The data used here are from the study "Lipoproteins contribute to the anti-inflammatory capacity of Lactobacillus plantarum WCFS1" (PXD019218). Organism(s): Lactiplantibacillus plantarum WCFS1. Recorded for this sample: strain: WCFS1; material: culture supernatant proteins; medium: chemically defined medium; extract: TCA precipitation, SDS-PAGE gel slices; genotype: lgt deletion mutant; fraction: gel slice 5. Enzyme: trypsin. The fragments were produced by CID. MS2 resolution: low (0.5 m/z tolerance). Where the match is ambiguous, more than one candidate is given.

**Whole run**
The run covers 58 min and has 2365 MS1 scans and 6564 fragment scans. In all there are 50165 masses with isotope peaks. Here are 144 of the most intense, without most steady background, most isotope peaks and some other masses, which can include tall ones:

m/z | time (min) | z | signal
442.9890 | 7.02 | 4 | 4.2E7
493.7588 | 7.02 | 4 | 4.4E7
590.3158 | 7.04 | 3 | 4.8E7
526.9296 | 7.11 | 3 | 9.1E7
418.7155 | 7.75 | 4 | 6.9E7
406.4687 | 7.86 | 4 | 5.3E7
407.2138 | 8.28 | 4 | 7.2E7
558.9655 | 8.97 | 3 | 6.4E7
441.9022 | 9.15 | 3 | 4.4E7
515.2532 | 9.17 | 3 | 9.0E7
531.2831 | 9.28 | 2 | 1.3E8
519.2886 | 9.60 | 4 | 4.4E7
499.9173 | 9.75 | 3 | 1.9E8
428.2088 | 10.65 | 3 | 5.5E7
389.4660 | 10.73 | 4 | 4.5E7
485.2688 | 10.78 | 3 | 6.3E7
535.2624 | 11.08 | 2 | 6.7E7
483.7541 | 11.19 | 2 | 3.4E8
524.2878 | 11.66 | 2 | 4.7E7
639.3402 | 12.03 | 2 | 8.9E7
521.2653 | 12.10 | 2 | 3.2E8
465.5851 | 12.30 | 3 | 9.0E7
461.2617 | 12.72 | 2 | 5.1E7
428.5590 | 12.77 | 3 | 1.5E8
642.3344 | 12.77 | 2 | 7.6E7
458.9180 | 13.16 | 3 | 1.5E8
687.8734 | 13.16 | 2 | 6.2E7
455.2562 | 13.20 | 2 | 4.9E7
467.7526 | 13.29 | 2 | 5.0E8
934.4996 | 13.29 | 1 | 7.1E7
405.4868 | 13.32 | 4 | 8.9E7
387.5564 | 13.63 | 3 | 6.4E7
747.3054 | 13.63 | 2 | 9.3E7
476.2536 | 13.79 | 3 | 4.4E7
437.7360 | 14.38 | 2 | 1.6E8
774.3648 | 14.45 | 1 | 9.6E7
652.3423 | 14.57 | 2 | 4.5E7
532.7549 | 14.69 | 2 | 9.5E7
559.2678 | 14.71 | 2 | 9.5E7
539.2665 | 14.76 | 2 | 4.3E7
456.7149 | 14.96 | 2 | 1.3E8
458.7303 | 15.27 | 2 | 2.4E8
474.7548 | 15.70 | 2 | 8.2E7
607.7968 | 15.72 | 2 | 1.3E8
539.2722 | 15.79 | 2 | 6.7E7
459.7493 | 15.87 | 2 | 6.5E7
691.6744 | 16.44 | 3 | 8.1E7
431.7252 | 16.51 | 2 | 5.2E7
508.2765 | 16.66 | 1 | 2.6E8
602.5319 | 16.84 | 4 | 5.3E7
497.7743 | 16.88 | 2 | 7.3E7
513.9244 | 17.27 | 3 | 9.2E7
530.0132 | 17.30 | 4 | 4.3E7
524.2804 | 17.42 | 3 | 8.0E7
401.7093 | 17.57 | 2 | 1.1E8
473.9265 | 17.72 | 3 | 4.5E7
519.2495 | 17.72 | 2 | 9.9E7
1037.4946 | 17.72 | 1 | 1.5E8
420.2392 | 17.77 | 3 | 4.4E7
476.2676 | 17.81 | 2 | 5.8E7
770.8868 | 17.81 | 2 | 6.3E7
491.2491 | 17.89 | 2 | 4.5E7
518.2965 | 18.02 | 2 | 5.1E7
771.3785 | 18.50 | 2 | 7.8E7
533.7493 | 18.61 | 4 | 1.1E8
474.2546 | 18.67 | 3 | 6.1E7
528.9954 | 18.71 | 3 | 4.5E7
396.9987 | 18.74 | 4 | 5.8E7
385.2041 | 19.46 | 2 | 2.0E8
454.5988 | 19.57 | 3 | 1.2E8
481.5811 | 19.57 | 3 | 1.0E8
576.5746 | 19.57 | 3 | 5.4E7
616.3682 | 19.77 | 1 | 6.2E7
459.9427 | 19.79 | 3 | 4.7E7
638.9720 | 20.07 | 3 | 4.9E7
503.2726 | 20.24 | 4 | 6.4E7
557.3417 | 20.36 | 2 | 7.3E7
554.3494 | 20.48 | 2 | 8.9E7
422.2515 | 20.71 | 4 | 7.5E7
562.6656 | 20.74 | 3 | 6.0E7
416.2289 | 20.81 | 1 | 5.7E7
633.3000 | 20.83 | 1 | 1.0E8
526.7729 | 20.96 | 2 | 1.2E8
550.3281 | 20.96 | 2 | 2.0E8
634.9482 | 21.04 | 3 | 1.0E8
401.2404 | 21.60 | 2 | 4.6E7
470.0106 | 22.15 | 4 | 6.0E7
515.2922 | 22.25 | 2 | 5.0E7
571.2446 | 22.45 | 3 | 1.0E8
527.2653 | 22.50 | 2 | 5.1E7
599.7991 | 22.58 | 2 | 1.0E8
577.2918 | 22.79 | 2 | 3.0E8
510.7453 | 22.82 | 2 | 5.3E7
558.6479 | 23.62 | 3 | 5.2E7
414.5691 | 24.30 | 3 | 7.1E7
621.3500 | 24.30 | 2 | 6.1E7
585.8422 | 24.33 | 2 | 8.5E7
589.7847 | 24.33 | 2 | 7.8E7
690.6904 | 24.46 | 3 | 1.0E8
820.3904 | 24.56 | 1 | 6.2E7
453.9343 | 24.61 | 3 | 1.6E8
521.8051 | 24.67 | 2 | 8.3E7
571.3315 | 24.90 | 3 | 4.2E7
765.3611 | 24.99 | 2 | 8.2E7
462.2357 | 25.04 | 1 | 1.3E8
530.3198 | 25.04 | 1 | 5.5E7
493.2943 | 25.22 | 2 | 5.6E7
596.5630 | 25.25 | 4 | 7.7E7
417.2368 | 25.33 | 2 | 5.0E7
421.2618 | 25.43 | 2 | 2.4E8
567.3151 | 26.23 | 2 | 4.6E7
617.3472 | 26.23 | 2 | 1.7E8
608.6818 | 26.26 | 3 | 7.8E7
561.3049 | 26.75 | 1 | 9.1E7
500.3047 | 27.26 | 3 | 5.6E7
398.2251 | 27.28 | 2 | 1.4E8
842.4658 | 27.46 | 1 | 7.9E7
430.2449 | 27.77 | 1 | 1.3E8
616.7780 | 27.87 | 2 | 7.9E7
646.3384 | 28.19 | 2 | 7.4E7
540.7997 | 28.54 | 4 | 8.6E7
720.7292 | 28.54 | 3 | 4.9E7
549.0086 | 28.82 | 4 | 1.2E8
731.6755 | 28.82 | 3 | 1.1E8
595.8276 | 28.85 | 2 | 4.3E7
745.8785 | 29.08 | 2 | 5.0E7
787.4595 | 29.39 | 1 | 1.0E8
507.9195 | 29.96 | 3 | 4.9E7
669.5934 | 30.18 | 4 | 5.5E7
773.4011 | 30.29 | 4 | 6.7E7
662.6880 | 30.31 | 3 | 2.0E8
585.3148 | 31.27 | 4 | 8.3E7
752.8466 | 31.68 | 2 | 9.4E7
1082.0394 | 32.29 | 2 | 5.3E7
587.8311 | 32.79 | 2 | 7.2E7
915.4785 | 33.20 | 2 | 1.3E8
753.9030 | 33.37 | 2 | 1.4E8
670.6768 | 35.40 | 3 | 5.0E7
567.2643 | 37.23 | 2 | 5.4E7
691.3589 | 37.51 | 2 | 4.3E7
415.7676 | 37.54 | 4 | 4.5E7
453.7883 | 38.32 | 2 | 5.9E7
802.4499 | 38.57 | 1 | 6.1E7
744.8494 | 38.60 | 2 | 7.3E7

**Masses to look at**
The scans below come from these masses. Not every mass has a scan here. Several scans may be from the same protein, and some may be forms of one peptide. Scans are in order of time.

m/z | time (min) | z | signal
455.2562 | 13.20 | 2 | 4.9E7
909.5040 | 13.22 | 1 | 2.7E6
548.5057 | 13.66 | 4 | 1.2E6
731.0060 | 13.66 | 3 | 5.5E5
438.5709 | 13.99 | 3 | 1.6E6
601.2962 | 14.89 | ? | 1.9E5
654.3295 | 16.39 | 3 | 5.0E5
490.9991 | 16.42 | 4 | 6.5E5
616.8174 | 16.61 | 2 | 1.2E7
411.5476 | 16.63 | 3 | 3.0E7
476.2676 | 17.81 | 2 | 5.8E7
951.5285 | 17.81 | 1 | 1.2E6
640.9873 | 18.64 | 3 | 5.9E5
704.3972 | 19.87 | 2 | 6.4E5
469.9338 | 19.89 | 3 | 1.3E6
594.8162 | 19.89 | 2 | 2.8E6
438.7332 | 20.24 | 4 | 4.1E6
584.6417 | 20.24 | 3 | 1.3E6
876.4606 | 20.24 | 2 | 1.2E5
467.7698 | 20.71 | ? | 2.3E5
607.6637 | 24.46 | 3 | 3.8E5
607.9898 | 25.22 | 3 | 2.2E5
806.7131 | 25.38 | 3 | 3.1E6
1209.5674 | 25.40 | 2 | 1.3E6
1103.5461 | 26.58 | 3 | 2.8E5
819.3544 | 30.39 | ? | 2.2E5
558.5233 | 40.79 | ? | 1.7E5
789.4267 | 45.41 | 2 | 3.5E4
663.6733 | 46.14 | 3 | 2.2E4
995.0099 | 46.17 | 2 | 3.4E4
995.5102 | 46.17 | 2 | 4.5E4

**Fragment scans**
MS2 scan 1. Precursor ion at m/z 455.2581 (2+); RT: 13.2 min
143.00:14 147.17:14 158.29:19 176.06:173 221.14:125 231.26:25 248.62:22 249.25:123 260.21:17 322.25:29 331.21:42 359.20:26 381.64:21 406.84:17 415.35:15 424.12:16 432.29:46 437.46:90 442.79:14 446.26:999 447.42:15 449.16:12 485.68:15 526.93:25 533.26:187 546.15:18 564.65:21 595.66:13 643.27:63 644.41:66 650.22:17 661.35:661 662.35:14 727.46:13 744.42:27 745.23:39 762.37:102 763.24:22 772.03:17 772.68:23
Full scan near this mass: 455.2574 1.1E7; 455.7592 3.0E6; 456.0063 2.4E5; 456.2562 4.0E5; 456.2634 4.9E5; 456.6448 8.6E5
Rank 1: FTQTTAIK
Certainty: near certain
Protein: Cell wall hydrolase/muramidase (acm2, F9URD9)
Peak labels: 446.26 (p-H2O++), 661.35 (y6), 533.26 (y5), 221.14 (a2), 249.25 (b2), 762.37 (y7), 644.41 (y6-NH3), 643.27 (y6-H2O), 432.29 (y4), 331.21 (y3), 322.25 (y6-H2O++), 744.42 (y7-H2O), 359.20 (b3-H2O), 381.64 (y7++), 662.35 (y6 M+1)

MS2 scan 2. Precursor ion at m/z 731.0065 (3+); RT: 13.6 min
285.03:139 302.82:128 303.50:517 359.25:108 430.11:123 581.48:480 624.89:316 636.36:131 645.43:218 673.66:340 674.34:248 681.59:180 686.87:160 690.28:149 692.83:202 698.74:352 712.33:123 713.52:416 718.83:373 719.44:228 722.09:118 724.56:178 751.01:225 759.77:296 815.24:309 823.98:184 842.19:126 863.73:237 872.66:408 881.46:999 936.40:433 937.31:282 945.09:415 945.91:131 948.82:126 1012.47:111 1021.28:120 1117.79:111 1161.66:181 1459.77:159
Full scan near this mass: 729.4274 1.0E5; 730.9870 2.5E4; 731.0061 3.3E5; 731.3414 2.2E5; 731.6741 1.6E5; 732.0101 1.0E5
Rank 1: DWQDQATGKPNTDQSTDKR
Certainty: very likely
Protein: Stress response regulator gls24 homolog (asp1, F9UMC8)
Peak labels: 881.46 (y16++), 303.50 (y2), 581.48 (y10++), 936.40 (b17-H2O++), 945.09 (b17++), 872.66 (y16-H2O++), 815.24 (y15-H2O++), 645.43 (y11++ or a5), 823.98 (y15++), 1161.66 (y10), 724.56 (y13++)

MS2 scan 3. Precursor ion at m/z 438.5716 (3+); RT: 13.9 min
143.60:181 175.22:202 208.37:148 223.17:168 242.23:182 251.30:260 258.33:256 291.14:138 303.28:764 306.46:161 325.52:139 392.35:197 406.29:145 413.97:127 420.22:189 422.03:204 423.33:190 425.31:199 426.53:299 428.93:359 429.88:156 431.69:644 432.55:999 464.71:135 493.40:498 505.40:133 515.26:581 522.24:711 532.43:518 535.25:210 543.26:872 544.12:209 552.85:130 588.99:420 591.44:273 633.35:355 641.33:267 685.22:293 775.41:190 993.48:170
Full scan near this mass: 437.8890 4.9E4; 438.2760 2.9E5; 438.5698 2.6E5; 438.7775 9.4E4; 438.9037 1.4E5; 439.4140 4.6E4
Rank 1: HLTVAYNPDKR
Certainty: near certain
Protein: Cell surface protein, CscB family (lp_3412, F9UU91)
Peak labels: 303.28 (y2), 522.24 (b5), 515.26 (y4), 532.43 (y9++), 588.99 (y10++), 685.22 (b6), 251.30 (b2), 258.33 (y4++), 175.22 (y1), 423.33 (a4 or y7-H2O++), 775.41 (y6-NH3), 993.48 (b9-H2O), 223.17 (a2)

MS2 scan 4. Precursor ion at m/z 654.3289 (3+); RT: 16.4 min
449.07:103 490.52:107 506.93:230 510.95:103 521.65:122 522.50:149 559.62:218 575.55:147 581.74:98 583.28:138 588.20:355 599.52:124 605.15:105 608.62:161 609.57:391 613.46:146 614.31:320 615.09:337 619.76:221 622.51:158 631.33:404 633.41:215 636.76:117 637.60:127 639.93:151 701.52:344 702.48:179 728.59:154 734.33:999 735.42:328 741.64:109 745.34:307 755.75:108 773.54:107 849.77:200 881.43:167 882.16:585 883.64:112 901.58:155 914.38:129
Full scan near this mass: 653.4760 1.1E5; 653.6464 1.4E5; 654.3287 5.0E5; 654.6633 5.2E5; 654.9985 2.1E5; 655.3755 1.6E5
Rank 1: FRDEADPTQGVDAQVGKK
Certainty: very likely
Protein: Stress response regulator gls24 homolog (asp1, F9UMC8)
Peak labels: 734.33 (b6), 735.42 (b6 M+1), 614.31 (y12++), 745.34 (y7), 559.62 (b10++ or y5), 901.58 (y9), 613.46 (y6-NH3), 914.38 (b8-H2O)

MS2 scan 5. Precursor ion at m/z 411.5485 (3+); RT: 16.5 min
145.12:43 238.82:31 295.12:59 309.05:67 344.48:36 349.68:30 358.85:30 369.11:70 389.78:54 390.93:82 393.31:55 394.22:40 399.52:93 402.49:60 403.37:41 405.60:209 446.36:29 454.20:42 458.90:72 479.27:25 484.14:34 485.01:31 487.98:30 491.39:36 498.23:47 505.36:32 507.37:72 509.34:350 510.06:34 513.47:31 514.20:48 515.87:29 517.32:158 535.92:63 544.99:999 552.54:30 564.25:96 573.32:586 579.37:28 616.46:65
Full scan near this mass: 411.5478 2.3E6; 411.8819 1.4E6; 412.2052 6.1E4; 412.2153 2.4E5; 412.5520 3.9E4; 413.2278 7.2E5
Rank 1: SGATHYVAKLEG
Certainty: near certain
Protein: Cell wall hydrolase/muramidase (acm2, F9URD9)
Peak labels: 544.99 (y10++), 573.32 (y11++), 509.34 (y9++), 405.60 (p-H2O+++), 517.32 (y5), 564.25 (y11-H2O++), 616.46 (y6), 145.12 (b2), 454.20 (b5), 446.36 (y4)

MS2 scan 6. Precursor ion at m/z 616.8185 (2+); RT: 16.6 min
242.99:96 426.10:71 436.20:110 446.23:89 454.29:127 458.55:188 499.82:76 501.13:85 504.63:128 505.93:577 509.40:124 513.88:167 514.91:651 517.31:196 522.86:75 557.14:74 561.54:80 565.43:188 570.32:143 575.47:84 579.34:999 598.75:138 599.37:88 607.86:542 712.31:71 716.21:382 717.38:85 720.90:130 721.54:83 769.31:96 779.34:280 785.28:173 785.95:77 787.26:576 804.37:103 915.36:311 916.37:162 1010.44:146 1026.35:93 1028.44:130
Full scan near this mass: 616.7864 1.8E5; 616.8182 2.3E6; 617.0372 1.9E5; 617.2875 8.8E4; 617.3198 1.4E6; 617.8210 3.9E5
Same neutral mass as scan 5, at another charge and at about the same time. The peaks in common include that scan's y4, y5 and y9++.
Rank 1: SGATHYVAKLEG
Certainty: near certain
Protein: Cell wall hydrolase/muramidase (acm2, F9URD9)
Peak labels: 579.34 (b11++), 514.91 (b10++), 787.26 (b8), 607.86 (p-H2O++), 716.21 (b7), 915.36 (b9), 779.34 (y7), 517.31 (y5), 916.37 (y8), 1010.44 (b10-H2O), 1028.44 (b10), 509.40 (y9++), 436.20 (b5-H2O), 769.31 (b8-H2O), 446.23 (y4), 717.38 (b7 M+1), 426.10 (a5)

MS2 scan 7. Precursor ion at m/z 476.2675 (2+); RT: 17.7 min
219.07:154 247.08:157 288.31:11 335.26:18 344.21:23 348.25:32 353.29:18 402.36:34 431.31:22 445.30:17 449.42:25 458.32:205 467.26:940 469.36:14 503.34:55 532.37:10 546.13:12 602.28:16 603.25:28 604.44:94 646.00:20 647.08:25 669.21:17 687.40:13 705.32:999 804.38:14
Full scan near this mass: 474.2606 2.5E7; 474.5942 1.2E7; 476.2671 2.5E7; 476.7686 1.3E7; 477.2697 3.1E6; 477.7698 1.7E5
Rank 1: FVTTTNIR
Certainty: near certain
Protein: Cell wall hydrolase/muramidase (acm2, F9URD9)
Peak labels: 705.32 (y6), 467.26 (p-H2O++), 247.08 (b2), 219.07 (a2), 604.44 (y5), 503.34 (y4), 402.36 (y3), 348.25 (b3), 449.42 (b4), 344.21 (y6-H2O++), 431.31 (b4-H2O)

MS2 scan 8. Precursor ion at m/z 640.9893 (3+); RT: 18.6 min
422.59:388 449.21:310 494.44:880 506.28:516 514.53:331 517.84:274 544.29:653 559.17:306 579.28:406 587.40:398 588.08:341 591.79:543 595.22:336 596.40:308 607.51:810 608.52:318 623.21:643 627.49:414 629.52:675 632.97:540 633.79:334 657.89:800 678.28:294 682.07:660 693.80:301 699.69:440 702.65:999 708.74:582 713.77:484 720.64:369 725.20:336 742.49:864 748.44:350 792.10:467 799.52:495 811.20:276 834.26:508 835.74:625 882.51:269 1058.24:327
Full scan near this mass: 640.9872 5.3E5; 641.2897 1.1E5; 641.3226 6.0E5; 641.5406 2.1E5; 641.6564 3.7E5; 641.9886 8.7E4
Rank 1: RFVSAQGNQVNITGNC[Carbamidomethyl]R
Certainty: near certain
Protein: Cell surface protein, CscB family (lp_3412, F9UU91)
Peak labels: 607.51 (y5), 657.89 (b12++), 708.74 (b13++), 506.28 (y4), 720.64 (y6), 608.52 (y5 M+1), 449.21 (y3)

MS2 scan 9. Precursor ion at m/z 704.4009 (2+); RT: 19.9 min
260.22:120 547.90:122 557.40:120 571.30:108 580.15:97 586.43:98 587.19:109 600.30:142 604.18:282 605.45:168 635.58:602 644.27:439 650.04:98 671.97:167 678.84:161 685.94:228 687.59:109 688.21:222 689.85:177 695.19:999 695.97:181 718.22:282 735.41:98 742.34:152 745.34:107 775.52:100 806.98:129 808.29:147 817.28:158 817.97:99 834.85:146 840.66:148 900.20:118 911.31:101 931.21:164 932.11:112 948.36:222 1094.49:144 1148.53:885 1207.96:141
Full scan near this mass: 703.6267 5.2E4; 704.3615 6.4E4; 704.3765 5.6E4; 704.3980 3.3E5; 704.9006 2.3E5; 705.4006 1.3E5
Rank 1: TVIYNVTNKDIK
Certainty: very likely
Protein: Cell surface protein, CscA/DUF916 family (lp_3678, F9ULM1)
Peak labels: 695.19 (p-H2O++), 1148.53 (b10), 718.22 (y6), 604.18 (y10++), 931.21 (y8), 817.28 (y7), 1094.49 (y9), 600.30 (y5-NH3), 547.90 (y9++), 260.22 (y2), 932.11 (y8 M+1)

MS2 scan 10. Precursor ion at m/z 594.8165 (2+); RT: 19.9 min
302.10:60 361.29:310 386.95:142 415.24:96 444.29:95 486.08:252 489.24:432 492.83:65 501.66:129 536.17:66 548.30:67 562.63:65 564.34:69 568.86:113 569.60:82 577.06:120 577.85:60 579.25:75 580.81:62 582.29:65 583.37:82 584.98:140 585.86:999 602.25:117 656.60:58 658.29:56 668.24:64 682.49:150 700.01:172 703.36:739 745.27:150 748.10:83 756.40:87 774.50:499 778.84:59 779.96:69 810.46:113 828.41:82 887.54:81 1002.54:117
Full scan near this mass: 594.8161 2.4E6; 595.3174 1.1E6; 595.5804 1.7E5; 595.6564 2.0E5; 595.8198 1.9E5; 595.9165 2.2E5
Rank 1: VSDLATIQGER
Certainty: near certain
Protein: Cell surface protein, CscA/DUF916 family (lp_3678, F9ULM1)
Peak labels: 585.86 (p-H2O++), 703.36 (y6), 774.50 (y7), 489.24 (y4), 361.29 (y3), 501.66 (y9++), 602.25 (y5), 1002.54 (y9), 810.46 (b8-H2O), 415.24 (b4), 444.29 (y8++), 756.40 (y7-H2O), 828.41 (b8), 887.54 (y8), 492.83 (y9-H2O++), 302.10 (b3)

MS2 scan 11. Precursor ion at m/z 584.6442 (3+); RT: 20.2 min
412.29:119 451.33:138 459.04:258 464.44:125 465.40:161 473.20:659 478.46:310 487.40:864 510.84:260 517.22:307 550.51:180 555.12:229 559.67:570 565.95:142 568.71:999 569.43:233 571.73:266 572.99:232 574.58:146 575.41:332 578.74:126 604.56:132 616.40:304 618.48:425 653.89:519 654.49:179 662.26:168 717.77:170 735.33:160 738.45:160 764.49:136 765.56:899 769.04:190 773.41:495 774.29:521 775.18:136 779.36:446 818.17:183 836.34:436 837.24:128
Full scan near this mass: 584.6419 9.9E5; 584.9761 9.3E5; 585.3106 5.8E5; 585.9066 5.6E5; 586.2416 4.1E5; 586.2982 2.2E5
Relative to scan 6, the neutral mass is about 519.29 Da heavier. Recurring here: scan 6's y5 and y7. Shifted by that mass, divided by the ion's charge: scan 6's b10++ to 774.29 (b14++ here).
Rank 1: YLSRSGATHYVAKLEG
Certainty: near certain
Protein: Cell wall hydrolase/muramidase (acm2, F9URD9)
Peak labels: 568.71 (b10++), 487.40 (b9++), 774.29 (b14++), 653.89 (b12++), 779.36 (y7), 836.34 (b8), 618.48 (b11++), 517.22 (y5), 616.40 (y6), 459.04 (y8++), 717.77 (b13++), 735.33 (b7), 738.45 (y14++), 837.24 (b8 M+1), 578.74 (p-H2O+++)

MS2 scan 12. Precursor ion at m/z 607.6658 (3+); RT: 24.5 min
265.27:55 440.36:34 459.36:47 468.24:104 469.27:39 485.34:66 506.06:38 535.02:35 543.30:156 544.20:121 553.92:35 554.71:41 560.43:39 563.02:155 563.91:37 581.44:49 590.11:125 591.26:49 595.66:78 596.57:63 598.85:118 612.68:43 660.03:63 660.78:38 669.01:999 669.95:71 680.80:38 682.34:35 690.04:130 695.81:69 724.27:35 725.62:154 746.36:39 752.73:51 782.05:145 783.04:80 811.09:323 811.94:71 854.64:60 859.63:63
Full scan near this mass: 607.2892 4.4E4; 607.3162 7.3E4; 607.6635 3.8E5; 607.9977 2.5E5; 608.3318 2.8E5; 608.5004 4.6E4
Rank 1: LSGNIIVNGNGHSVNIGR
Certainty: very likely
Protein: Cell surface protein, CscB family (lp_3412, F9UU91)
Peak labels: 669.01 (y13++), 811.09 (y16++), 563.02 (y11++), 725.62 (y14++), 468.24 (b5-NH3 or y9-H2O++), 485.34 (b5), 854.64 (y17++), 581.44 (b6-NH3), 459.36 (y4), 506.06 (y10++)

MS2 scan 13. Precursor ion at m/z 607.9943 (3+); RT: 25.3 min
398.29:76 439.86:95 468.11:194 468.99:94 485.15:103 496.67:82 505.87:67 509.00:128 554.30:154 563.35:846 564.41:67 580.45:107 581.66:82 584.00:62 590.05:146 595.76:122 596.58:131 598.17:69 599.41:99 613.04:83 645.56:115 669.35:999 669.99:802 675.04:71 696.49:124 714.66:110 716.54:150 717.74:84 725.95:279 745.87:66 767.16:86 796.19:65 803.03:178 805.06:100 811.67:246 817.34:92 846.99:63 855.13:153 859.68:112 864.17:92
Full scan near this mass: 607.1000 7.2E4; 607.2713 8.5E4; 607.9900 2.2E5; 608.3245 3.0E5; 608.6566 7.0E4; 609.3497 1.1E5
Compared with scan 12, the neutral mass is about 0.99 Da heavier. Recurring here: that scan's b5, y10++, y11++, y13++, y14++ and y17++.
Rank 1: LSGNIIVN[Deamidated]GNGHSVNIGR
Certainty: very likely
Also possible: LSGNIIVNGN[Deamidated]GHSVNIGR [long shot]
Protein: Cell surface protein, CscB family (lp_3412, F9UU91)
Peak labels for the first candidate: 669.35 (y13++), 563.35 (y11++), 725.95 (y14++), 811.67 (y16++), 855.13 (y17++), 645.56 (y6), 580.45 (b12-H2O++ or b6-H2O), 485.15 (b5), 613.04 (y12++), 598.17 (b6), 505.87 (y10++), 796.19 (b16++)

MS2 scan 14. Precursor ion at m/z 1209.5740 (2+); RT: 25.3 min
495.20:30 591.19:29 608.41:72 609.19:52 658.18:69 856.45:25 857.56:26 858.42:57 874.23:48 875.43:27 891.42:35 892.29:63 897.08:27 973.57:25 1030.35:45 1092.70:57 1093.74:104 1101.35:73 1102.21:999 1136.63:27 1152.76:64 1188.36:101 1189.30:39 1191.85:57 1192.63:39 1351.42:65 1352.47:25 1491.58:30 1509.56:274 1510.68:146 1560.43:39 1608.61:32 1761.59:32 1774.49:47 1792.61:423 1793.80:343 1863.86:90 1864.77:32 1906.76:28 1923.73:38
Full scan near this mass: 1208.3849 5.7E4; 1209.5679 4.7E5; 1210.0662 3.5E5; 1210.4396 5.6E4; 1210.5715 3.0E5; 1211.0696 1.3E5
Rank 1: NTPAGNAPSVGTYSAGDTVYYNAK
Certainty: near certain
Protein: Cell wall hydrolase/muramidase (acm2, F9URD9)
Peak labels: 1102.21 (y22++), 1792.61 (y17), 1793.80 (y17 M+1), 1509.56 (y14), 1510.68 (y14 M+1), 1188.36 (y11), 1863.86 (y18), 1101.35 (y10), 658.18 (y5), 1351.42 (y12), 1152.76 (y23++), 892.29 (b10-NH3), 858.42 (y7), 1030.35 (y9), 1560.43 (b17), 1189.30 (y11 M+1), 1923.73 (b20), 891.42 (b10-H2O), 1864.77 (y18 M+1), 1608.61 (y15), 495.20 (y4), 1491.58 (y14-H2O), 1906.76 (b20-NH3), 897.08 (y17++), 1352.47 (y12 M+1), 973.57 (y8)

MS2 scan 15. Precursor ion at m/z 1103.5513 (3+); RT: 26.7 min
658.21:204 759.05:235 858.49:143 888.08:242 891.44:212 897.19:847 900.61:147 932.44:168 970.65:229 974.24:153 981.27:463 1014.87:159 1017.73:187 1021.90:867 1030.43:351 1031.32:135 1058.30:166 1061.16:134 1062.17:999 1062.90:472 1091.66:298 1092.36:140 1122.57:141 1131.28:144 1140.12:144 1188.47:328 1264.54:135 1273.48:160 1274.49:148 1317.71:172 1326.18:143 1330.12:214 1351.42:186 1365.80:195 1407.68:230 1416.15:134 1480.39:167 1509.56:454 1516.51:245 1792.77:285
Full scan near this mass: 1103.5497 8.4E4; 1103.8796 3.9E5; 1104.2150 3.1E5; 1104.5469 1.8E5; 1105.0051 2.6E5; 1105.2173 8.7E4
Against scan 14, the neutral mass is about 890.50 Da heavier. Recurring here: scan 14's y5, y7, y9, y11, y12, y14, y17 and y17++.
Rank 1: FTQTTAIKNTPAGNAPSVGTYSAGDTVYYNAK
Certainty: very likely
Protein: Cell wall hydrolase/muramidase (acm2, F9URD9)
Peak labels: 897.19 (y17++), 1509.56 (y14), 1030.43 (y9), 1188.47 (y11), 1792.77 (y17), 759.05 (b15++), 970.65 (b20-H2O++), 1330.12 (y26++), 891.44 (b8), 658.21 (y5), 1365.80 (y27++), 1017.73 (y20++), 1351.42 (y12), 932.44 (y18++), 1273.48 (y25++), 900.61 (b18++), 1140.12 (b23++), 1326.18 (b27++), 858.49 (y7), 1031.32 (y9 M+1), 1264.54 (y25-H2O++), 1416.15 (y28++), 1061.16 (b21++)

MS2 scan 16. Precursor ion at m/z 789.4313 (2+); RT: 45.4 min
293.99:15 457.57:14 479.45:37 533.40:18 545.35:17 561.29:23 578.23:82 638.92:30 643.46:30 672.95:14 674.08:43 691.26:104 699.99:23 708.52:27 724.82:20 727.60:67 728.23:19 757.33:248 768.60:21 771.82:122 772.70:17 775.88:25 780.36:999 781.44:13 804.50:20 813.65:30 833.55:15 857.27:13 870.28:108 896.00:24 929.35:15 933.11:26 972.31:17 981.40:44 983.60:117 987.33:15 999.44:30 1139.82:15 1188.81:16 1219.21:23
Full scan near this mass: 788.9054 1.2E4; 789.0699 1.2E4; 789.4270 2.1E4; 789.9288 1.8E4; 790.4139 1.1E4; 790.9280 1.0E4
Rank 1: QPVNGVLLGGWYFK
Certainty: near certain
Protein: Cell surface protein, CscA/DUF916 family (lp_3678, F9ULM1)
Peak labels: 780.36 (p-H2O++), 757.33 (y6), 983.60 (y8), 870.28 (y7), 691.26 (b7-NH3), 578.23 (b6-NH3), 479.45 (b5-NH3), 643.46 (y4), 708.52 (b7), 804.50 (b8-NH3)

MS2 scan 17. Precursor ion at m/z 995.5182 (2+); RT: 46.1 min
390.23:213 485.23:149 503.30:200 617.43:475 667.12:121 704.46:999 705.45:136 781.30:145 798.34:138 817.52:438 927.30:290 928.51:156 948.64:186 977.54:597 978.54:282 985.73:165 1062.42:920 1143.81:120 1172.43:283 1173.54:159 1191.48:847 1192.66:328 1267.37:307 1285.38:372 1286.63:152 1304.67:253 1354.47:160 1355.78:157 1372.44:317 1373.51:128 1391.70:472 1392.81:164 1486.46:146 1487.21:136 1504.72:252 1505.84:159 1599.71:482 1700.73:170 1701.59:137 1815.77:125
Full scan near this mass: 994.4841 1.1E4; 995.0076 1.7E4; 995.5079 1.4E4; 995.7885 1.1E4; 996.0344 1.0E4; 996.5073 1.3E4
Rank 1: NVDGVLSLEGGMLSNLTNR as its M+1 isotope
Certainty: near certain
Protein: Stress response regulator gls24 homolog (asp1, F9UMC8)
Peak labels: 704.46 (y6), 1062.42 (y10), 1191.48 (y11), 1599.71 (b16), 617.43 (y5), 1391.70 (y13), 817.52 (y7), 1285.38 (b13), 1192.66 (y11 M+1), 1372.44 (b14), 927.30 (b9), 1172.43 (b12), 1304.67 (y12), 1504.72 (y14), 390.23 (y3), 503.30 (y4), 948.64 (y8), 1700.73 (b17), 985.73 (p-H2O++), 1392.81 (y13 M+1), 1354.47 (b14-H2O), 1505.84 (y14 M+1), 1173.54 (b12 M+1), 1355.78 (b14-NH3), 485.23 (b5), 1486.46 (b15), 781.30 (b8-NH3), 798.34 (b8), 1701.59 (b17 M+1), 705.45 (y6 M+1), 1373.51 (b14 M+1), 667.12 (b7-H2O)

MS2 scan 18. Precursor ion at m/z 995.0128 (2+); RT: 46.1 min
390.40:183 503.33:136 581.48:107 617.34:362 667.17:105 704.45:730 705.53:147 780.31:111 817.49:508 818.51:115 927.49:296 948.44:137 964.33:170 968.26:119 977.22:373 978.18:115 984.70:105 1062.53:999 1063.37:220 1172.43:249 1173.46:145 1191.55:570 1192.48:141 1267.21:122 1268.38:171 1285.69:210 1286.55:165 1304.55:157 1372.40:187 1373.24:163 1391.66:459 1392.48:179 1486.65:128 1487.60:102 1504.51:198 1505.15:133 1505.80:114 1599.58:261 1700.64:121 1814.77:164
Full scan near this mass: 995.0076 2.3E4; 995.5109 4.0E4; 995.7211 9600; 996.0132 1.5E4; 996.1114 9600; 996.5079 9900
Rank 1: NVDGVLSLEGGMLSNLTNR
Certainty: near certain
Protein: Stress response regulator gls24 homolog (asp1, F9UMC8)
Peak labels: 1062.53 (y10), 704.45 (y6), 1191.55 (y11), 817.49 (y7), 1391.66 (y13), 617.34 (y5), 927.49 (b9), 1599.58 (b16), 1172.43 (b12), 1063.37 (y10 M+1), 1285.69 (b13), 1504.51 (y14), 1372.40 (b14), 390.40 (y3), 1392.48 (y13 M+1), 1286.55 (b13 M+1), 1814.77 (b18), 1373.24 (b14 M+1), 1304.55 (y12), 705.53 (y6 M+1), 1173.46 (b12 M+1), 1192.48 (y11 M+1), 948.44 (y8), 503.33 (y4), 1486.65 (b15), 1700.64 (b17), 818.51 (y7 M+1), 780.31 (b8-H2O), 984.70 (b10), 667.17 (b7-H2O), 1487.60 (b15 M+1)

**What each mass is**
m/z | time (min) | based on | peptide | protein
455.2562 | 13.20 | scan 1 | FTQTTAIK | acm2
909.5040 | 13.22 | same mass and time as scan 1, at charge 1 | FTQTTAIK | acm2
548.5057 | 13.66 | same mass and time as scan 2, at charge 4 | DWQDQATGKPNTDQSTDKR | asp1
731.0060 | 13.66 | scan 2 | DWQDQATGKPNTDQSTDKR | asp1
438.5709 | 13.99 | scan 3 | HLTVAYNPDKR | Cell surface protein, CscB family (F9UU91)
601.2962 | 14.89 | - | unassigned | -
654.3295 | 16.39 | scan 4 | FRDEADPTQGVDAQVGKK | asp1
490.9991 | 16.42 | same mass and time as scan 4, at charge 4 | FRDEADPTQGVDAQVGKK | asp1
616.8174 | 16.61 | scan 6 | SGATHYVAKLEG | acm2
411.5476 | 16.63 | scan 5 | SGATHYVAKLEG | acm2
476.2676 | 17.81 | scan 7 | FVTTTNIR | acm2
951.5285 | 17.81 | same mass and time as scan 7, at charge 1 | FVTTTNIR | acm2
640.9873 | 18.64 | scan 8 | RFVSAQGNQVNITGNC[Carbamidomethyl]R | Cell surface protein, CscB family (F9UU91)
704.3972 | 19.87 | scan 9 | TVIYNVTNKDIK | Cell surface protein, CscA/DUF916 family (F9ULM1)
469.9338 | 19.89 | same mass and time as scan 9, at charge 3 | TVIYNVTNKDIK | Cell surface protein, CscA/DUF916 family (F9ULM1)
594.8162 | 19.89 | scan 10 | VSDLATIQGER | Cell surface protein, CscA/DUF916 family (F9ULM1)
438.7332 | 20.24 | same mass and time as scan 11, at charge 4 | YLSRSGATHYVAKLEG | acm2
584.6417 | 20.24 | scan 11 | YLSRSGATHYVAKLEG | acm2
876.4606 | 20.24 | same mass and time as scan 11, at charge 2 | YLSRSGATHYVAKLEG | acm2
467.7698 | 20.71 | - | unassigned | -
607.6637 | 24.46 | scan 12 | LSGNIIVNGNGHSVNIGR | Cell surface protein, CscB family (F9UU91)
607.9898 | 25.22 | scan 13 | LSGNIIVN[Deamidated]GNGHSVNIGR (site uncertain) | Cell surface protein, CscB family (F9UU91)
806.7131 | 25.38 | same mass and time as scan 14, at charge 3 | NTPAGNAPSVGTYSAGDTVYYNAK | acm2
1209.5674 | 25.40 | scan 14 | NTPAGNAPSVGTYSAGDTVYYNAK | acm2
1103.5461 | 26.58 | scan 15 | FTQTTAIKNTPAGNAPSVGTYSAGDTVYYNAK | acm2
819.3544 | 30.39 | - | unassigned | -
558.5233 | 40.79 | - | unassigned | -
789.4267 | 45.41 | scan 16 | QPVNGVLLGGWYFK | Cell surface protein, CscA/DUF916 family (F9ULM1)
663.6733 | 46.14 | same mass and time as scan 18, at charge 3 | NVDGVLSLEGGMLSNLTNR | asp1
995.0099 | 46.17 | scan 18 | NVDGVLSLEGGMLSNLTNR | asp1
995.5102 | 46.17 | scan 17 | NVDGVLSLEGGMLSNLTNR as its M+1 isotope | asp1

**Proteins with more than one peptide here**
- Scans 1, 5, 6, 7, 11, 14 and 15: 6 peptides of Cell wall hydrolase/muramidase (acm2, F9URD9). These scans cover residues 651-682, 728-735 and 770-785 of its 785 residues.
- Scans 2, 4, 17 and 18: 3 peptides of Stress response regulator gls24 homolog (asp1, F9UMC8). These scans cover residues 29-65 and 119-137 of its 140 residues.
- Scans 3, 8, 12 and 13: 3 peptides of Cell surface protein, CscB family (lp_3412, F9UU91). These scans cover residues 103-113, 331-348 and 421-437 of its 1136 residues.
- Scans 9, 10 and 16: 3 peptides of Cell surface protein, CscA/DUF916 family (lp_3678, F9ULM1). These scans cover residues 75-86, 119-129 and 150-163 of its 353 residues.